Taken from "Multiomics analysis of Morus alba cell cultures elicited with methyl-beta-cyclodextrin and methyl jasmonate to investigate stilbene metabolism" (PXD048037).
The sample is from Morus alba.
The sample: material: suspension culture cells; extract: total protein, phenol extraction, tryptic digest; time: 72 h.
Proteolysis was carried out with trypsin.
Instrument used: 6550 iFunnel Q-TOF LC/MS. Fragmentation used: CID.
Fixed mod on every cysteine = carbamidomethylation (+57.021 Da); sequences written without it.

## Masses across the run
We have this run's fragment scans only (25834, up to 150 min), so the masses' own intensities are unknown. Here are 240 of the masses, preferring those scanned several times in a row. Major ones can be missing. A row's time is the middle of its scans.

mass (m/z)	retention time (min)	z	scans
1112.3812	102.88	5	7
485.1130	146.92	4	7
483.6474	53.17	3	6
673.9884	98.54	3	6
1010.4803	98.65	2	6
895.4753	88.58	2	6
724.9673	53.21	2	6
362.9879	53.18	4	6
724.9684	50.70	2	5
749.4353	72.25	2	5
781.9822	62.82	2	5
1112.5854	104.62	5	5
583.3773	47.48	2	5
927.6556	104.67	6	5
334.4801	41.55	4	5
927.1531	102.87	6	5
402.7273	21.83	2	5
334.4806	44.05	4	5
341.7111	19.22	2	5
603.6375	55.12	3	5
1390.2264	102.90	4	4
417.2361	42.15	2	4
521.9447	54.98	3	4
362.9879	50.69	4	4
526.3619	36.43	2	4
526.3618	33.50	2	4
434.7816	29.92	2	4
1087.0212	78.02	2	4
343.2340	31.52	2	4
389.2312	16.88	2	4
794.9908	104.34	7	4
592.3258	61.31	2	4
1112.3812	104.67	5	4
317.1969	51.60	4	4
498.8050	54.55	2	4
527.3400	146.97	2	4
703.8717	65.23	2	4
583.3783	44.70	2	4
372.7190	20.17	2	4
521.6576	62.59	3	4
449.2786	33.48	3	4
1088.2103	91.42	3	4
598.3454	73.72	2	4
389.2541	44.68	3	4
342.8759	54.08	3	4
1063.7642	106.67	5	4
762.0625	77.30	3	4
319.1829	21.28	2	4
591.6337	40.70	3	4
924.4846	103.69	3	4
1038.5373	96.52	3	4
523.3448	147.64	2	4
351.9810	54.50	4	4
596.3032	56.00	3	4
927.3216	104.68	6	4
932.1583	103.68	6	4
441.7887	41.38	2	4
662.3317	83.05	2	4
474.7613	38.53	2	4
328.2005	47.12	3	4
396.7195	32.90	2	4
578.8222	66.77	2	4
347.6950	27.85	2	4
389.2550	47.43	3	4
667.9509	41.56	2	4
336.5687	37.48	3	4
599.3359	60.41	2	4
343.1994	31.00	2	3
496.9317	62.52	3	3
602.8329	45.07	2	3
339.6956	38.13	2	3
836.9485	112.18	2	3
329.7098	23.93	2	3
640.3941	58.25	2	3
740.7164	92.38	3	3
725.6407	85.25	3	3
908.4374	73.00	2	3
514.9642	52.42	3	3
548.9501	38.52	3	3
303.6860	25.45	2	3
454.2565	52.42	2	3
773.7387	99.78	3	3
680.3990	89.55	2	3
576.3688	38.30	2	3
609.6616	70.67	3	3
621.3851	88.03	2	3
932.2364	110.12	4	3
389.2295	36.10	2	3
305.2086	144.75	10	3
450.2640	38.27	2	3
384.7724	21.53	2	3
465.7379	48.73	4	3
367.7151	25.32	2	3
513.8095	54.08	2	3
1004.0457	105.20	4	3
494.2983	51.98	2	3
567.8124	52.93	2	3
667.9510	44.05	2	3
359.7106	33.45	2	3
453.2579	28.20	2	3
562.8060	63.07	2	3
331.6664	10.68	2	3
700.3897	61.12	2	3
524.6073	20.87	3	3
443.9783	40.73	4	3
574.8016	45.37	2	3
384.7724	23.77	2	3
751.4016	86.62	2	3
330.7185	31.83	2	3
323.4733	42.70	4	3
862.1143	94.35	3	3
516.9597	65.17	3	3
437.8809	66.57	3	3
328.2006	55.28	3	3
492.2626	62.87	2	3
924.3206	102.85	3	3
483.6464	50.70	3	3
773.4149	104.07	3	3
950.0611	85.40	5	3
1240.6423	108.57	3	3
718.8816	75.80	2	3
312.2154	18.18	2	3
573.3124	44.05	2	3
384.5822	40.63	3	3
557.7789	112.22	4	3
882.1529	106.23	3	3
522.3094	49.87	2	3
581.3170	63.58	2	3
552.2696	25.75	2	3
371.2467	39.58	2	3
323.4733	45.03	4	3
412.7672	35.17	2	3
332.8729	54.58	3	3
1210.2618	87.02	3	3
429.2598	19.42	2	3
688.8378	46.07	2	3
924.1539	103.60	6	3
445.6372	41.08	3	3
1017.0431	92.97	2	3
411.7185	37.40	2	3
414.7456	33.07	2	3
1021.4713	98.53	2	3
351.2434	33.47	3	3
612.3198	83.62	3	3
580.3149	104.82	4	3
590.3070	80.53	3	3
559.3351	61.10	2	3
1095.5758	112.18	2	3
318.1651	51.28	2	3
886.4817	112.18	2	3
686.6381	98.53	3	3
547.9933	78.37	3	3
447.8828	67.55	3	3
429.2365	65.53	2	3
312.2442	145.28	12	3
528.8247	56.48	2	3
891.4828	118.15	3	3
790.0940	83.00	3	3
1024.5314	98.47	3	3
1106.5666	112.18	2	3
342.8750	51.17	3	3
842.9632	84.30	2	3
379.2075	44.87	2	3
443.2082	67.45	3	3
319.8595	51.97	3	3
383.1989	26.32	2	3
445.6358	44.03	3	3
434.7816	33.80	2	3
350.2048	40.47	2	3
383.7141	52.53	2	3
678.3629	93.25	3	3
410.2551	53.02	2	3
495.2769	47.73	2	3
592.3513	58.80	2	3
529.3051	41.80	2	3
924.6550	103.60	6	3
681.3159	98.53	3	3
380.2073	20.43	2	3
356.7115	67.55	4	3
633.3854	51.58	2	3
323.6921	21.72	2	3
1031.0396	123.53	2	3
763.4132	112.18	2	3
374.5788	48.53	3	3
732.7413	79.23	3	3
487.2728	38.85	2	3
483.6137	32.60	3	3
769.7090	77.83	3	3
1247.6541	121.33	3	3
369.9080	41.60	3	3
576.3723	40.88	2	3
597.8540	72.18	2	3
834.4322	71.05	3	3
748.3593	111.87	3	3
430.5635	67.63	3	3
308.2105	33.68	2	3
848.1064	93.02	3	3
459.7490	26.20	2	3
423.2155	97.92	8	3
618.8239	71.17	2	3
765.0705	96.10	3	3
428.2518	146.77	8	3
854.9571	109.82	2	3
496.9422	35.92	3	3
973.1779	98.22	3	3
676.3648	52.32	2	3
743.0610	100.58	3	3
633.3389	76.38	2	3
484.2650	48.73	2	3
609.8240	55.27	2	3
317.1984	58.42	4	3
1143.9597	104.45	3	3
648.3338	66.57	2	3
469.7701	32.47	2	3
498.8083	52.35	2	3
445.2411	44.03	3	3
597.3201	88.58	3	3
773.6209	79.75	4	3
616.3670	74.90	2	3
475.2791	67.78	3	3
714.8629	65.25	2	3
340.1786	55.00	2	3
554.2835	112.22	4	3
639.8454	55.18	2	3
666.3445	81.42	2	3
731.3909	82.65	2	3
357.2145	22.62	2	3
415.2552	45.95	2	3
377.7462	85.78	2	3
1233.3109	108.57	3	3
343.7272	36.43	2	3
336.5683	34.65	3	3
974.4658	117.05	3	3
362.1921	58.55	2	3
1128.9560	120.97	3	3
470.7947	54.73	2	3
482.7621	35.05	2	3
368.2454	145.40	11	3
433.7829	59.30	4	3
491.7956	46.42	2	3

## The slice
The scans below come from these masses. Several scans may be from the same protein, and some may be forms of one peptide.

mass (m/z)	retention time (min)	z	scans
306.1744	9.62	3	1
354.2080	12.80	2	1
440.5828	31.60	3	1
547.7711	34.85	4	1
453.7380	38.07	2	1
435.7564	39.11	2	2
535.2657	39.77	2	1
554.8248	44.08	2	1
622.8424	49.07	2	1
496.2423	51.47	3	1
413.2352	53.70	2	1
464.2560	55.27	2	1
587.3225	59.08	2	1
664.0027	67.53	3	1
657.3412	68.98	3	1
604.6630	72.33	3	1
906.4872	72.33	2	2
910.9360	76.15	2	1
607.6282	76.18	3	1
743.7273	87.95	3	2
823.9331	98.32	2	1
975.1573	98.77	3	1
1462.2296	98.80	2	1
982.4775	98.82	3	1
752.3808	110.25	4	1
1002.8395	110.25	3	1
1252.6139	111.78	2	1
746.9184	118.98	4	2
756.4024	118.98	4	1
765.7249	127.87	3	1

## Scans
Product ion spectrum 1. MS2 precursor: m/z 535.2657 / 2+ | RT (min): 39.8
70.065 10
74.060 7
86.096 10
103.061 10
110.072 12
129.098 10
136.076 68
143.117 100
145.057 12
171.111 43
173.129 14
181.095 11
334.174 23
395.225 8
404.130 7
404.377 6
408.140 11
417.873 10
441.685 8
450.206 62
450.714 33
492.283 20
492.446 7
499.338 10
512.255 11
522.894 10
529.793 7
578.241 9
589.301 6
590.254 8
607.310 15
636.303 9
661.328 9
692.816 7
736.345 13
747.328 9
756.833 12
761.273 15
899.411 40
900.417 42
Explained peaks:
395.23,y3 +TFK
492.28,y4 +P
607.31,y5 +D
736.35,y6 +E
899.41,y7 +Y
450.21,y7++
171.11,b2 +GI
334.17,b3 +Y
578.24,b5 +ED
589.30,y5-H2O
143.12,a2
408.14,internal YED
70.07,P immonium
74.06,T immonium
86.10,L/I immonium
136.08,Y immonium
900.42,y7 iso1
Hits:
  GIYEDPTFK, near certain

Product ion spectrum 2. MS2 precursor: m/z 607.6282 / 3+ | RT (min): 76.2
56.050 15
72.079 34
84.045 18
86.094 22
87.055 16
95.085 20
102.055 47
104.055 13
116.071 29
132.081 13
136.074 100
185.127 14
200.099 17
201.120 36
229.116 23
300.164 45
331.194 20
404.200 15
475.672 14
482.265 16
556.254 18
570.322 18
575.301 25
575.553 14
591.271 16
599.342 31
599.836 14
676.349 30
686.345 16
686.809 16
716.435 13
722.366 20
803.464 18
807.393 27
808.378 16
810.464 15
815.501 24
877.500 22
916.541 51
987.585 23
Explained peaks:
575.30,y5
676.35,y6 +T
807.39,y7 +M
404.20,y7++
722.37,b7
808.38,y14-NH3++
84.05,E-H2O immonium
86.09,L/I immonium
102.06,E immonium
104.06,M immonium
136.07,Y immonium
Hits:
  STGISLYYEMTDEALK, very likely

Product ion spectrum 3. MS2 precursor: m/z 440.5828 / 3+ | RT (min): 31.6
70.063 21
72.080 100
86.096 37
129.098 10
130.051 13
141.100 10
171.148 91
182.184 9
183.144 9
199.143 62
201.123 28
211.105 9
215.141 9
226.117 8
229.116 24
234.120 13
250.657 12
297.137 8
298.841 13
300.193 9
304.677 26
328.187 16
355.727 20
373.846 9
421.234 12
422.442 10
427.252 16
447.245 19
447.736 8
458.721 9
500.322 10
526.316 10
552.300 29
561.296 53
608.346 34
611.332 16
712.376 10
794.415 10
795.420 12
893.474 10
Explained peaks:
608.35,y6
304.68,y6++
794.42,y8 +GE
893.47,y9 +V
447.25,y9++
561.30,y11++ +EV
199.14,b2 +VV
328.19,b3 +E
427.25,b4 +V
526.32,b5 +V
712.38,b7 +GE
552.30,y11-H2O++
171.15,a2
300.19,a3
201.12,internal VE-CO
211.11,internal VE-H2O
226.12,internal PAG
229.12,internal VE
70.06,P immonium
72.08,V immonium
Hits:
  VVEVVGEPAGVHK, very likely

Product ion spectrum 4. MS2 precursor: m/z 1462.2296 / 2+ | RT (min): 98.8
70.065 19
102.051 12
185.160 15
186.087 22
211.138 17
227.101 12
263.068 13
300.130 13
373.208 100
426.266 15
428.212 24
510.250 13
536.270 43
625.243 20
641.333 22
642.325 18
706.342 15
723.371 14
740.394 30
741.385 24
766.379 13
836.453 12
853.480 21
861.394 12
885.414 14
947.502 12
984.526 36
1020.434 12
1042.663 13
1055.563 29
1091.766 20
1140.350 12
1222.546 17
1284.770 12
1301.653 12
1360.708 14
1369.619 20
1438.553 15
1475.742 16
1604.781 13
Explained peaks:
373.21,y3 +PEK
536.27,y4 +Y
766.38,y6 +MV
1360.71,y12
1475.74,y13 +D
1604.78,y14 +E
641.33,b6
740.39,b7 +V
853.48,b8 +I
984.53,b9 +M
1055.56,b10 +A
510.25,b5-NH3
723.37,b7-NH3
836.45,b8-NH3
1301.65,b12-H2O
186.09,internal NA
227.10,internal PE
300.13,internal NAN
428.21,internal IENA
70.07,P immonium
Hits:
  VIENANVIMATYEDPLLGDVMVYPEK, very likely

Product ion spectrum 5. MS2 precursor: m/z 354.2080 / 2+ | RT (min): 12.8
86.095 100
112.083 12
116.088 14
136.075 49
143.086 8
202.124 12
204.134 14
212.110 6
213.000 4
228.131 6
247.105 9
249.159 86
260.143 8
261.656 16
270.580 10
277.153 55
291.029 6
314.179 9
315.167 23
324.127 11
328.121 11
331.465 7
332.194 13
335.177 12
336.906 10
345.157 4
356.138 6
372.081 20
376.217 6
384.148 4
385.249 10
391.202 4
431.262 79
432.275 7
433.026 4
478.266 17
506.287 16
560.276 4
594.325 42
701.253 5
Explained peaks:
204.13,y2 +GK
332.19,y4 +AG
431.26,y5 +V
594.33,y6 +Y
277.15,b2 +IY
376.22,b3 +V
315.17,y4-NH3
249.16,a2
86.10,L/I immonium
136.08,Y immonium
Hits:
  IYVAGGK, very likely

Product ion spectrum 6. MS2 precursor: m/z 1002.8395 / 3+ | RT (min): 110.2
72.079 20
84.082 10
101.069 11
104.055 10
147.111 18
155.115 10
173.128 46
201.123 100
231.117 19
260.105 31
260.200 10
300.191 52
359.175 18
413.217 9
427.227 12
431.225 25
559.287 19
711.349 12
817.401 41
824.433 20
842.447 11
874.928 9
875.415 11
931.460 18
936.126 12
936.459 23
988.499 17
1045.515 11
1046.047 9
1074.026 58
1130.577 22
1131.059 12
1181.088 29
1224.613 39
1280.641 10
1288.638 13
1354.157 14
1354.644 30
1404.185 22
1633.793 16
Explained peaks:
147.11,y1 +K
260.20,y2 +L
1633.79,y14
817.40,y14++
874.93,y15++ +D
931.46,y16++ +I
1045.52,y18++ +DL
1074.03,y19++ +G
1130.58,y20++ +I
1181.09,y21++ +T
1224.61,y22++ +S
1288.64,y23++ +Q
1354.16,y24++ +M
936.13,y25+++ +V
201.12,b2 +TV
300.19,b3 +V
431.23,b4 +M
559.29,b5 +Q
413.22,b4-H2O
842.45,b8-H2O
173.13,a2
231.12,internal VM
260.11,internal MQ
359.18,internal VMQ
72.08,V immonium
104.06,M immonium
936.46,y25+++ iso1
Hits:
  TVVMQSTIGDLIDPAGWAEWDKDFALK, near certain

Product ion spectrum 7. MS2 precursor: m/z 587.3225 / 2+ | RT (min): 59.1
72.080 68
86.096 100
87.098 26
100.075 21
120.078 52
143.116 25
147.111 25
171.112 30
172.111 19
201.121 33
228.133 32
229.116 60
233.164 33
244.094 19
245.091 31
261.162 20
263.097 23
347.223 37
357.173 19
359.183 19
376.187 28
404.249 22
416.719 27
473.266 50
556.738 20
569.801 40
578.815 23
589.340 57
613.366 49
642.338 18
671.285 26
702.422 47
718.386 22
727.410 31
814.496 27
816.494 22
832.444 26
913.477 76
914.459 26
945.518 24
Explained peaks:
147.11,y1 +K
347.22,y3 +SL
589.34,y5 +LE
718.39,y6 +E
832.44,y7 +N
416.72,y7++
945.52,y8 +L
473.27,y8++
229.12,b2 +EV
914.46,b8
201.12,a2
578.82,parent-NH3++
357.17,internal LNE
72.08,V immonium
86.10,L/I immonium
Hits:
  EVLNELESLK, near certain

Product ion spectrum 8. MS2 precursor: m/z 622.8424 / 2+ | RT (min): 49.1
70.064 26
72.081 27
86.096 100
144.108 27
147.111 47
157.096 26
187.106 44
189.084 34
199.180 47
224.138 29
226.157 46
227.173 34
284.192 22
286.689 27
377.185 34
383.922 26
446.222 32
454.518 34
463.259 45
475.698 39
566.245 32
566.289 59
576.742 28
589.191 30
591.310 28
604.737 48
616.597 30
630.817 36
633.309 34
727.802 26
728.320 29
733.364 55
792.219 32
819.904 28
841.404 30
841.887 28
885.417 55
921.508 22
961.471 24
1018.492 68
Explained peaks:
147.11,y1 +K
961.47,y9
1018.49,y10 +G
566.29,y11++ +L
227.17,b2 +LL
284.19,b3 +G
187.11,y2-NH3
199.18,a2
72.08,V immonium
86.10,L/I immonium
Hits:
  LLGACEVNALGK, very likely

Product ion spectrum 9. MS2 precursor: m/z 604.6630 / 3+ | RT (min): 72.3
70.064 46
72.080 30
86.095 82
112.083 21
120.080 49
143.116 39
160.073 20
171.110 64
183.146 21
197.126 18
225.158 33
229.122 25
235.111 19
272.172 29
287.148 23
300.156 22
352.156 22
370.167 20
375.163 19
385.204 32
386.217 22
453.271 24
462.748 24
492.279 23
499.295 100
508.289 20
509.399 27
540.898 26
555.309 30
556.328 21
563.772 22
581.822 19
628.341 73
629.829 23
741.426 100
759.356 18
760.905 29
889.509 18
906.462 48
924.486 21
Explained peaks:
272.17,y2 +PR
386.22,y3 +N
499.30,y4 +I
628.34,y5 +E
741.43,y6 +L
171.11,b2 +AV
555.31,b6
924.49,b10
906.46,b10-H2O
143.12,a2
70.06,P immonium
72.08,V immonium
86.10,L/I immonium
120.08,F immonium
Hits:
  AVVEGVPANSFLEINPR, near certain

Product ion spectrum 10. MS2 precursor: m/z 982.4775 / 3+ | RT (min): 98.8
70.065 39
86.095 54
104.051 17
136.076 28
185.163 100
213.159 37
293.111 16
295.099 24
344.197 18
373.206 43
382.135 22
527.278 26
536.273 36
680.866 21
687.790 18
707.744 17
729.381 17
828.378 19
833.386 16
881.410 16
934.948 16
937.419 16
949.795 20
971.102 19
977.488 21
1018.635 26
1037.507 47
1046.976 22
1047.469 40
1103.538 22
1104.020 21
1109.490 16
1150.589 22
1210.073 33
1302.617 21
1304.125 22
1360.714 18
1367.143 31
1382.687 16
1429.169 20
Explained peaks:
373.21,y3 +PEK
536.27,y4 +Y
1037.51,y9
1150.59,y10 +L
1360.71,y12 +PL
680.87,y12++
1046.98,y18++
1103.54,y19++ +I
1210.07,y21++ +NV
1302.62,y23++ +NA
1367.14,y24++ +E
213.16,b2 +VI
527.28,b5 +ENA
729.38,y13-H2O++
937.42,y16-NH3++
185.16,a2
344.20,internal VIM
70.07,P immonium
86.10,L/I immonium
104.05,M immonium
136.08,Y immonium
1047.47,y18++ iso1
Hits:
  VIENANVIMATYEDPLLGDVMVYPEK with a sodium ion in place of a proton (+21.982 Da); the site is not settled, toss-up

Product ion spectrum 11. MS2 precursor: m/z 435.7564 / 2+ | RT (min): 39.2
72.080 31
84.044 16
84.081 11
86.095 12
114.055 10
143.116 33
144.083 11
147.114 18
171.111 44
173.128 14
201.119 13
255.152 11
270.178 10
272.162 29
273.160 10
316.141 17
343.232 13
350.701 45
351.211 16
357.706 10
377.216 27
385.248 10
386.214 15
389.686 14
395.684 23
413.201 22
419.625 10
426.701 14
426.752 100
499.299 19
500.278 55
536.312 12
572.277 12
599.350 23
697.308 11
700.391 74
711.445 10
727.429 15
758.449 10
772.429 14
Explained peaks: no assignments
Hits: unidentified

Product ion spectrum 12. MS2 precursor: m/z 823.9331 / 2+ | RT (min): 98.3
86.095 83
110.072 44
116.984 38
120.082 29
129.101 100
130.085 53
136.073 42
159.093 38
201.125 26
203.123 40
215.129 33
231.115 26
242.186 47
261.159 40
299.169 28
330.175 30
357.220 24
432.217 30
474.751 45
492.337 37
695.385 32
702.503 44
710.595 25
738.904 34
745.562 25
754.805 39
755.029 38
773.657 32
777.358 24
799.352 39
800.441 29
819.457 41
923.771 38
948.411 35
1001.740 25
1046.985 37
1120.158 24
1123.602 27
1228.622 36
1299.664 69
Explained peaks:
1228.62,y10
1299.66,y11 +A
129.10,y1-H2O
130.09,y1-NH3
242.19,y2-H2O
231.12,b2-H2O
330.18,b3-H2O
299.17,internal IQG
86.10,L/I immonium
120.08,F immonium
136.07,Y immonium
159.09,W immonium
Hits:
  FTVAELIQGGYWLK and a sodium ion in place of a proton (+21.982 Da), position not fixed by the fragments, toss-up

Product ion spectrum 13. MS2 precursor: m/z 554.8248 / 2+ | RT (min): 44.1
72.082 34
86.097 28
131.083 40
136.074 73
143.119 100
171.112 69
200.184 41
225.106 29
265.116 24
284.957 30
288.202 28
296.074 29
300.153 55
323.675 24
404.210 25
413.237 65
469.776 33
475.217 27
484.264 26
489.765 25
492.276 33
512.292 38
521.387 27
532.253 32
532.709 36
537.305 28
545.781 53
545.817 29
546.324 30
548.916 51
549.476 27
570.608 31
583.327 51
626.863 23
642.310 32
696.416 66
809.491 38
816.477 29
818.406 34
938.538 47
Explained peaks:
288.20,y2 +LR
512.29,y4 +SH
583.33,y5 +A
696.42,y6 +I
809.49,y7 +L
938.54,y8 +E
469.78,y8++
171.11,b2 +AV
300.15,b3 +E
413.24,b4 +L
143.12,a2
545.82,parent-H2O++
72.08,V immonium
86.10,L/I immonium
Hits:
  AVELIASHLR, very likely

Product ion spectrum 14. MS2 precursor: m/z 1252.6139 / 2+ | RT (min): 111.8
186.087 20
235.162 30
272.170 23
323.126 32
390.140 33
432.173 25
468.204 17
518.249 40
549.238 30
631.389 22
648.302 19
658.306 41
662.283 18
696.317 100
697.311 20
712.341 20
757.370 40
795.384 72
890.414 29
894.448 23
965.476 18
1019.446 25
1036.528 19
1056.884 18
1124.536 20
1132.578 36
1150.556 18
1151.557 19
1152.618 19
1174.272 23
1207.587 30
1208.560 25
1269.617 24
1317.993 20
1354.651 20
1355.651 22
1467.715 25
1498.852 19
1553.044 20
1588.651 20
Explained peaks: no assignments
Hits: no peptide assigned

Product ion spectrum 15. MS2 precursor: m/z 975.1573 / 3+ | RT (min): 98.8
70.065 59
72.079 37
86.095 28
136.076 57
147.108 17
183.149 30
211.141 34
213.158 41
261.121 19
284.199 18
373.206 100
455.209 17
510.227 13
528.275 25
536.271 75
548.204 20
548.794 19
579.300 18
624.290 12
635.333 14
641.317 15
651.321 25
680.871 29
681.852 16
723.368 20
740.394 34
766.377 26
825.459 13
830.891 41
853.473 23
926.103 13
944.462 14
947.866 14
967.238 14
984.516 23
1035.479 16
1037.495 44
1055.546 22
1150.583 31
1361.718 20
Same neutral mass as scan 4, at another charge and at about the same time. The peaks in common include that scan's b6, b7, b8, b9, b10, y3, y4 and y6.
Explained peaks:
373.21,y3 +PEK
536.27,y4 +Y
635.33,y5 +V
766.38,y6 +M
1037.50,y9 +GDV
1150.58,y10 +L
680.87,y12++ +PL
213.16,b2 +VI
641.32,b6
740.39,b7 +V
853.47,b8 +I
984.52,b9 +M
1055.55,b10 +A
624.29,b6-NH3
723.37,b7-NH3
261.12,internal YP
455.21,internal EDPL
70.07,P immonium
72.08,V immonium
86.10,L/I immonium
136.08,Y immonium
Hits:
  VIENANVIMATYEDPLLGDVMVYPEK, near certain

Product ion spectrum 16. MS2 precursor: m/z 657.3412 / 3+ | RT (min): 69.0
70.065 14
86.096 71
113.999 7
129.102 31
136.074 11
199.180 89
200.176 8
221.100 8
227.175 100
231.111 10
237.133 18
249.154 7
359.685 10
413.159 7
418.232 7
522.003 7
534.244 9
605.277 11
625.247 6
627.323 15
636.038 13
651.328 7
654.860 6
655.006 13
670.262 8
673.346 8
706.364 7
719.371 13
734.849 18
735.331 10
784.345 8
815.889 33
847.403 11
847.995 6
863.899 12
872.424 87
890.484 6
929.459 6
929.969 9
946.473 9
Explained peaks:
534.24,y4
605.28,y5 +A
359.69,y6++ +L
847.40,y7 +E
946.47,y8 +V
815.89,y13++
872.42,y14++ +L
227.18,b2 +LL
929.46,y8-NH3
863.90,y14-NH3++
199.18,a2
651.33,parent-H2O+++
86.10,L/I immonium
136.07,Y immonium
Hits:
  LLLYDYDKVELANMNR, very likely

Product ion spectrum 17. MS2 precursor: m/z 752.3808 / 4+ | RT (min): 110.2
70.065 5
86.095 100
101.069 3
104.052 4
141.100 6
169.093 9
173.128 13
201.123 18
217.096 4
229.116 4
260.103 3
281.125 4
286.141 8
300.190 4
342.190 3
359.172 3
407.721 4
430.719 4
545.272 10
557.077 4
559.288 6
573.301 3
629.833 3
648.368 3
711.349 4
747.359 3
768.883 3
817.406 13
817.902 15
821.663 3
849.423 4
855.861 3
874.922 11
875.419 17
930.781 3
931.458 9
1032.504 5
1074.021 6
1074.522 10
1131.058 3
Same neutral mass as scan 6, in a different charge state and at about the same time. The peaks in common include scan 6's b2, b3, b5, y14++, y15++, y16++ and y19++.
Explained peaks:
768.88,y13++
817.41,y14++ +P
545.27,y14+++
874.92,y15++ +D
931.46,y16++ +I
1074.02,y19++ +GDL
201.12,b2 +TV
300.19,b3 +V
559.29,b5 +MQ
747.36,b7 +ST
1032.50,b10 +IGD
173.13,a2
229.12,internal DL
260.10,internal MQ
286.14,internal IGD
359.17,internal VMQ
70.07,P immonium
86.10,L/I immonium
104.05,M immonium
817.90,y14++ iso1
875.42,y15++ iso1
1074.52,y19++ iso1
Hits:
  TVVMQSTIGDLIDPAGWAEWDKDFALK, very likely

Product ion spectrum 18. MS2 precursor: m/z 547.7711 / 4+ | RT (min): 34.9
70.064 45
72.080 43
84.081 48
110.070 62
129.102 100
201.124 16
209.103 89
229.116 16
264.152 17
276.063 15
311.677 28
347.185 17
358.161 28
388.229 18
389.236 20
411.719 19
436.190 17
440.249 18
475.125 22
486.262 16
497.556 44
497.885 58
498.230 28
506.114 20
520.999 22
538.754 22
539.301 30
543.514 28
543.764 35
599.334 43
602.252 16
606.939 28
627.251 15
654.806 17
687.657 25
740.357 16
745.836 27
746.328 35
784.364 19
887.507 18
Explained peaks:
388.23,y3 +VNR
311.68,y5++ +PH
436.19,y11+++
745.84,y13++ +PS
497.56,y13+++
486.26,b4
599.33,b5 +I
389.24,b7-H2O++
543.51,parent-NH3++++
358.16,internal LED
70.06,P immonium
72.08,V immonium
84.08,K-NH3 immonium
110.07,H immonium
543.76,parent-NH3++++ iso1
Hits:
  KLEDIVPSSHNCDAPHVNR, toss-up

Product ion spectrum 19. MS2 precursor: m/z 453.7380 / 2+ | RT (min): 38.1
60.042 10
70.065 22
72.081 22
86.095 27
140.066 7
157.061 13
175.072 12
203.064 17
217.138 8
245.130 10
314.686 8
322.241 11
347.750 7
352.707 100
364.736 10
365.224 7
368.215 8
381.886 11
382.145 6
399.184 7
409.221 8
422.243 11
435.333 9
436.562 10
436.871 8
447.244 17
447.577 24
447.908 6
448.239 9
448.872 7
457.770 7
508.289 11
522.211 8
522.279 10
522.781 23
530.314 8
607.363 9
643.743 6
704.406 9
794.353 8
Explained peaks:
409.22,y3 +SFR
508.29,y4 +V
607.36,y5 +V
704.41,y6 +P
352.71,y6++
203.06,b2 +SD
399.18,b4 +PV
175.07,a2
70.07,P immonium
72.08,V immonium
Hits:
  SDPVVSFR, very likely

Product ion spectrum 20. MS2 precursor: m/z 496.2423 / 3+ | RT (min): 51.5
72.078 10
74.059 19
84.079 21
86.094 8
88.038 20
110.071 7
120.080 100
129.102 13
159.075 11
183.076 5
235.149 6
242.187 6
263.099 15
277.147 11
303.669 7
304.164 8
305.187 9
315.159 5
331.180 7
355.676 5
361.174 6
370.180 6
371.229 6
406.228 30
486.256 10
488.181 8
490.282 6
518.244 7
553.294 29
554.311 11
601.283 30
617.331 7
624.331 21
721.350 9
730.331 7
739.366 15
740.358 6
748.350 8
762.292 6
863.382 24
Explained peaks:
74.06,y1++ +K
305.19,y3 +AS
406.23,y4 +T
553.29,y5 +F
277.15,y5++
624.33,y6 +A
739.37,y7 +D
370.18,y7++
242.19,b2 +KL
371.23,b3 +E
486.26,b4 +D
601.28,b5 +D
748.35,b6 +F
863.38,b7 +D
129.10,y1-H2O
303.67,y6-H2O++
304.16,y6-NH3++
721.35,y7-H2O
361.17,y7-H2O++
730.33,b6-H2O
159.08,internal AS
86.09,L/I immonium
88.04,D immonium
120.08,F immonium
Hits:
  KLEDDFDAFTASK, near certain

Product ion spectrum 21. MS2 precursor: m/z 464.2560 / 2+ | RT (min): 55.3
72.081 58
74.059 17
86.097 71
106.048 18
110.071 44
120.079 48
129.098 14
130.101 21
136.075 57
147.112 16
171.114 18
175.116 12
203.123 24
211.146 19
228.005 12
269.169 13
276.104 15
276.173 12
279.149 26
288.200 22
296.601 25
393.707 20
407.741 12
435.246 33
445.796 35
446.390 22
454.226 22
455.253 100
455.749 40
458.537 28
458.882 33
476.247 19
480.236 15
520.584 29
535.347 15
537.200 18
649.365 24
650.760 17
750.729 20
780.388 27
Explained peaks: no assignments
Hits: unassigned

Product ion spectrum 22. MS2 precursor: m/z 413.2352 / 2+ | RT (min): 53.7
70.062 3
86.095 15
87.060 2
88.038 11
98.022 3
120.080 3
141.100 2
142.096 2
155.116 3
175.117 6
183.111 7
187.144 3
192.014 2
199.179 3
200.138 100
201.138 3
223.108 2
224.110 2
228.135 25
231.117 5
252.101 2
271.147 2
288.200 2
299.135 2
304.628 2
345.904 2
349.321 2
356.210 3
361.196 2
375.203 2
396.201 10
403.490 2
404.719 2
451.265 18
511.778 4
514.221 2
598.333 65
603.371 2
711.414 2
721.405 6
Explained peaks: no assignments
Hits: not identified

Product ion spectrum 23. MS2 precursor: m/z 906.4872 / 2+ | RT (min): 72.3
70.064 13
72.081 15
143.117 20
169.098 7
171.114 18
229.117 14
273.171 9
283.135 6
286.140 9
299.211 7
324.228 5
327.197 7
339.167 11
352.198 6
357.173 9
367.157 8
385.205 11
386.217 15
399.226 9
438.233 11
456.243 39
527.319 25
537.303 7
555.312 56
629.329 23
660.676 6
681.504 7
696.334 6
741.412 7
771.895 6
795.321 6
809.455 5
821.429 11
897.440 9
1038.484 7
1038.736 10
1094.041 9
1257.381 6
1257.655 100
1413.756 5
Same neutral mass as scan 9, in a different charge state and at about the same time. Recurring here: that scan's b2, b6, y3 and y6.
Explained peaks:
386.22,y3 +NPR
741.41,y6 +LEI
1257.66,y11
629.33,y11++
1413.76,y13 +GV
771.90,y14++ +E
821.43,y15++ +V
171.11,b2 +AV
399.23,b4 +VE
456.24,b5 +G
555.31,b6 +V
438.23,b5-H2O
537.30,b6-H2O
143.12,a2
527.32,a6
169.10,internal PA
229.12,internal VE
286.14,internal VEG
339.17,internal EIN-H2O
357.17,internal EIN
385.21,internal VVEG
70.06,P immonium
72.08,V immonium
Hits:
  AVVEGVPANSFLEINPR, very likely

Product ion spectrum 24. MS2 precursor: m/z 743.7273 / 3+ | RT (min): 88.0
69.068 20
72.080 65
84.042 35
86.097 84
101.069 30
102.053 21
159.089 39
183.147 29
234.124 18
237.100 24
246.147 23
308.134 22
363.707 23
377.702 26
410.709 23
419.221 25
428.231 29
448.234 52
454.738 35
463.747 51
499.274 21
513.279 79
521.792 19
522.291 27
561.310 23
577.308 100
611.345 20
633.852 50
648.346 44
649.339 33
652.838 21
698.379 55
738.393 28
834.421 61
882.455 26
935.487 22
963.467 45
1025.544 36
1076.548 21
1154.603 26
Explained peaks: no assignments
Hits: no reliable match

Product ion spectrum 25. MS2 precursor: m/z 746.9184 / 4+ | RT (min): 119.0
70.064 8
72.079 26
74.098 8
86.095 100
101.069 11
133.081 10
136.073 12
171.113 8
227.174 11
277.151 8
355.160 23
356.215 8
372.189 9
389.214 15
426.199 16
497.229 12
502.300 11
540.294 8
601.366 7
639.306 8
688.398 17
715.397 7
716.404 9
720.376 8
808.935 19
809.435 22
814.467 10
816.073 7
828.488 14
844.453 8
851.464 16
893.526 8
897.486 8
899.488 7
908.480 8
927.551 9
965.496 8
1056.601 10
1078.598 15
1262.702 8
Explained peaks:
389.21,y3 +NQK
502.30,y4 +L
601.37,y5 +V
688.40,y6 +S
851.46,y7 +Y
1078.60,y10 +GGI
1262.70,y12 +AL
808.94,y15++ +PEQ
844.45,y16++ +A
908.48,y17++ +Q
227.17,b2 +LL
356.22,b3 +E
715.40,b6 +PVY
828.49,b7 +L
927.55,b8 +V
1056.60,b9 +E
372.19,y3-NH3
899.49,y17-H2O++
171.11,internal LG
355.16,internal PEQ
426.20,internal QAPE
70.06,P immonium
72.08,V immonium
86.10,L/I immonium
809.44,y15++ iso1
Hits:
  LLEPVYLVEIQAPEQALGGIYSVLNQK, near certain

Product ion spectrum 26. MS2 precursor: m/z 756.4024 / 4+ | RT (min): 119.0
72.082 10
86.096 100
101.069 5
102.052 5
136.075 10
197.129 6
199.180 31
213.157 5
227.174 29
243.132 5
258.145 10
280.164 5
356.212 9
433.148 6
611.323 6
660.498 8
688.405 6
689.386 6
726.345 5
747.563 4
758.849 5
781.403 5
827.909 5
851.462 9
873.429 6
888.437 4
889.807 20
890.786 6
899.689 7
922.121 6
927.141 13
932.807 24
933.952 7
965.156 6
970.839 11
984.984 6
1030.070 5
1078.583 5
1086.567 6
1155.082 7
Explained peaks:
688.41,y6
851.46,y7 +Y
1078.58,y10 +GGI
827.91,y15++
227.17,b2 +LL
356.21,b3 +E
258.15,y2-NH3
199.18,a2
197.13,internal PV
213.16,internal LV
243.13,internal LE
72.08,V immonium
86.10,L/I immonium
136.08,Y immonium
Hits:
  LLEPVYLVEIQAPEQALGGIYSVLNQK and a calcium ion in place of two protons (+37.947 Da), position not fixed by the fragments, toss-up

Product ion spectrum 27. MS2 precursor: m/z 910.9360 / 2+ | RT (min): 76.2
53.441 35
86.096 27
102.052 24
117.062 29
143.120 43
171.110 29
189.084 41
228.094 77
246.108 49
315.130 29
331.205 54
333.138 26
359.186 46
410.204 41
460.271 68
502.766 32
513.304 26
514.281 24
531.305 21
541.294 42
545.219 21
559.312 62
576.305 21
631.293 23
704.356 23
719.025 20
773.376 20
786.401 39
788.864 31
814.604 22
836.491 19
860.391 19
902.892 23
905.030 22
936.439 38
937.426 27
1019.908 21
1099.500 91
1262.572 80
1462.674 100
Explained peaks:
460.27,y4
936.44,y8
1099.50,y9 +Y
1262.57,y10 +Y
1462.67,y12 +SL
189.08,b2 +ST
246.11,b3 +G
359.19,b4 +I
559.31,b6 +SL
228.09,b3-H2O
541.29,b6-H2O
704.36,b7-H2O
86.10,L/I immonium
Hits:
  STGISLYYEMTDEALK, very likely

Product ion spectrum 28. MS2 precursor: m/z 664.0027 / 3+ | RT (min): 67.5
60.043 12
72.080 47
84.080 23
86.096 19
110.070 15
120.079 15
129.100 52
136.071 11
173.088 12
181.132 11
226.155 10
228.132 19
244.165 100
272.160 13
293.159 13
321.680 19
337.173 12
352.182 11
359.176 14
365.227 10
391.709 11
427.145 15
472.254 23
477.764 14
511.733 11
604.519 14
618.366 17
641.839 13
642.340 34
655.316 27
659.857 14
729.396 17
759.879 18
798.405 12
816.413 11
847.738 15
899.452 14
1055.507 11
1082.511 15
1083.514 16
Explained peaks:
321.68,y5++
729.40,y6 +S
816.41,y7 +S
759.88,y14++
228.13,b3 +GVA
359.18,b4 +M
472.25,b5 +L
798.41,y7-H2O
129.10,a2
272.16,internal ASL
60.04,S immonium
72.08,V immonium
86.10,L/I immonium
Hits:
  GVAMLEASLTNSSSPLEQR, very likely

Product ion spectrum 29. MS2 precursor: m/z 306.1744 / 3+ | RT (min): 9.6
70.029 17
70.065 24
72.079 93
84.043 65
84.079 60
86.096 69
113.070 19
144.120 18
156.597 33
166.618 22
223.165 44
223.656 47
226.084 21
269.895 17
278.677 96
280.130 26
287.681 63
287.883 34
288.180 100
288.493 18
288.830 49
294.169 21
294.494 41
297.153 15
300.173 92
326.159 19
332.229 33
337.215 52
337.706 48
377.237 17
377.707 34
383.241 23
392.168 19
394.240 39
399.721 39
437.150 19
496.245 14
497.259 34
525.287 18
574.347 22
Explained peaks:
332.23,y3 +GKK
166.62,y3++
287.68,y5++ +EI
337.22,y6++ +V
394.24,y7++ +N
278.68,y5-H2O++
226.08,b2-H2O
300.17,parent-H2O+++
72.08,V immonium
84.04,E-H2O immonium
86.10,L/I immonium
Hits:
  ENVEIGKK, very likely

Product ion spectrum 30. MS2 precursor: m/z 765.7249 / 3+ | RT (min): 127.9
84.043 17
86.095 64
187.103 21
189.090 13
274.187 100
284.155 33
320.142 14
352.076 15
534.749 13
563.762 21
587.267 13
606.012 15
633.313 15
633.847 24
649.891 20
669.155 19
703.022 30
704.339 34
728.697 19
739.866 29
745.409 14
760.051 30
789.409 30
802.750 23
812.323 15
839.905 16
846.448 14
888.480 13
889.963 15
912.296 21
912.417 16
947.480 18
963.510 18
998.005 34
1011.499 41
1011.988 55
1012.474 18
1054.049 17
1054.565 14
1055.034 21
Explained peaks: no assignments
Hits: none found

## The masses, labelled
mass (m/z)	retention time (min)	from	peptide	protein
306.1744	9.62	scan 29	ENVEIGKK	Pectinesterase (W9S4J9)
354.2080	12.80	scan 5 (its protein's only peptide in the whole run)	IYVAGGK	F-box/kelch-repeat protein (W9SF98) (rests on one peptide)
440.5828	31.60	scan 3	VVEVVGEPAGVHK	Poly(RC)-binding protein 1 (W9RHP7)
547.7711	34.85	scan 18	KLEDIVPSSHNCDAPHVNR (only a guess)	-
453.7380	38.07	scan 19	SDPVVSFR	Elongation factor 2 (W9R0F3)
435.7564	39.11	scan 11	no label	-
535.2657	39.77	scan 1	GIYEDPTFK	ABC transporter A family member 2 (W9RII8)
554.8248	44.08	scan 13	AVELIASHLR	Poly(RC)-binding protein 1 (W9RHP7)
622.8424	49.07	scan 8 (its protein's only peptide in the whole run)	LLGACEVNALGK	Sorting nexin 1 (W9R2C6) (rests on one peptide)
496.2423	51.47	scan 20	KLEDDFDAFTASK	UspA domain-containing protein (W9SF43)
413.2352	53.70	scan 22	no label	-
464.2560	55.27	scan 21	no label	-
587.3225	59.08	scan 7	EVLNELESLK	Ubiquitin-like modifier-activating enzyme 5 (W9RVL0)
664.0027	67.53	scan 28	GVAMLEASLTNSSSPLEQR	Mitochondrial fission 1 protein (W9QM44)
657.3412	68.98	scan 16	LLLYDYDKVELANMNR	Ubiquitin-like modifier-activating enzyme 5 (W9RVL0)
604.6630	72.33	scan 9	AVVEGVPANSFLEINPR	Putative aldo-keto reductase 1 (W9RQW4)
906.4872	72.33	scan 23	AVVEGVPANSFLEINPR	Putative aldo-keto reductase 1 (W9RQW4)
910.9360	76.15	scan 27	STGISLYYEMTDEALK	Elongation factor 2 (W9R0F3)
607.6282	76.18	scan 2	STGISLYYEMTDEALK	Elongation factor 2 (W9R0F3)
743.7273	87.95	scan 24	no label	-
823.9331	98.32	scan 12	FTVAELIQGGYWLK with a sodium ion in place of a proton (+21.982 Da) (unlocalised) (only a guess)	Pectinesterase (W9S4J9), if the peptide is right
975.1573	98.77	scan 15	VIENANVIMATYEDPLLGDVMVYPEK	Elongation factor 2 (W9R0F3)
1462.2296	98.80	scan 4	VIENANVIMATYEDPLLGDVMVYPEK	Elongation factor 2 (W9R0F3)
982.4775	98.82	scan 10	VIENANVIMATYEDPLLGDVMVYPEK, carrying a sodium ion in place of a proton (+21.982 Da) at an undetermined site (only a guess)	Elongation factor 2 (W9R0F3), if the peptide is right
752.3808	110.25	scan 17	TVVMQSTIGDLIDPAGWAEWDKDFALK	Pectinesterase (W9S4J9)
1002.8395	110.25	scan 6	TVVMQSTIGDLIDPAGWAEWDKDFALK	Pectinesterase (W9S4J9)
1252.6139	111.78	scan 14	no label	-
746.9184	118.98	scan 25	LLEPVYLVEIQAPEQALGGIYSVLNQK	Elongation factor 2 (W9R0F3)
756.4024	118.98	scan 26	LLEPVYLVEIQAPEQALGGIYSVLNQK with a calcium ion in place of two protons (+37.947 Da); the site is not settled (only a guess)	Elongation factor 2 (W9R0F3), if the peptide is right
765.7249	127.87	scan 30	no label	-

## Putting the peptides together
- Scans 2, 4, 15, 19, 25 and 27: 4 peptides of Elongation factor 2 (L484_016271, W9R0F3, Morus notabilis). These scans cover residues 110-125, 219-244, 596-603 and 763-789 of its 881 residues. Scans 10 and 26 may belong here too.
- Scans 3 and 13: 2 peptides of Poly(RC)-binding protein 1 (L484_024555, W9RHP7, Morus notabilis). These scans cover residues 213-235 of its 462 residues.
- Scans 6, 17 and 29: 2 peptides of Pectinesterase (L484_012896, W9S4J9, Morus notabilis). These scans cover residues 281-288 and 466-492 of its 552 residues. Scan 12 may belong here too.
- Scans 7 and 16: 2 peptides of Ubiquitin-like modifier-activating enzyme 5 (L484_005507, W9RVL0, Morus notabilis). These scans cover residues 7-16 and 112-127 of its 402 residues.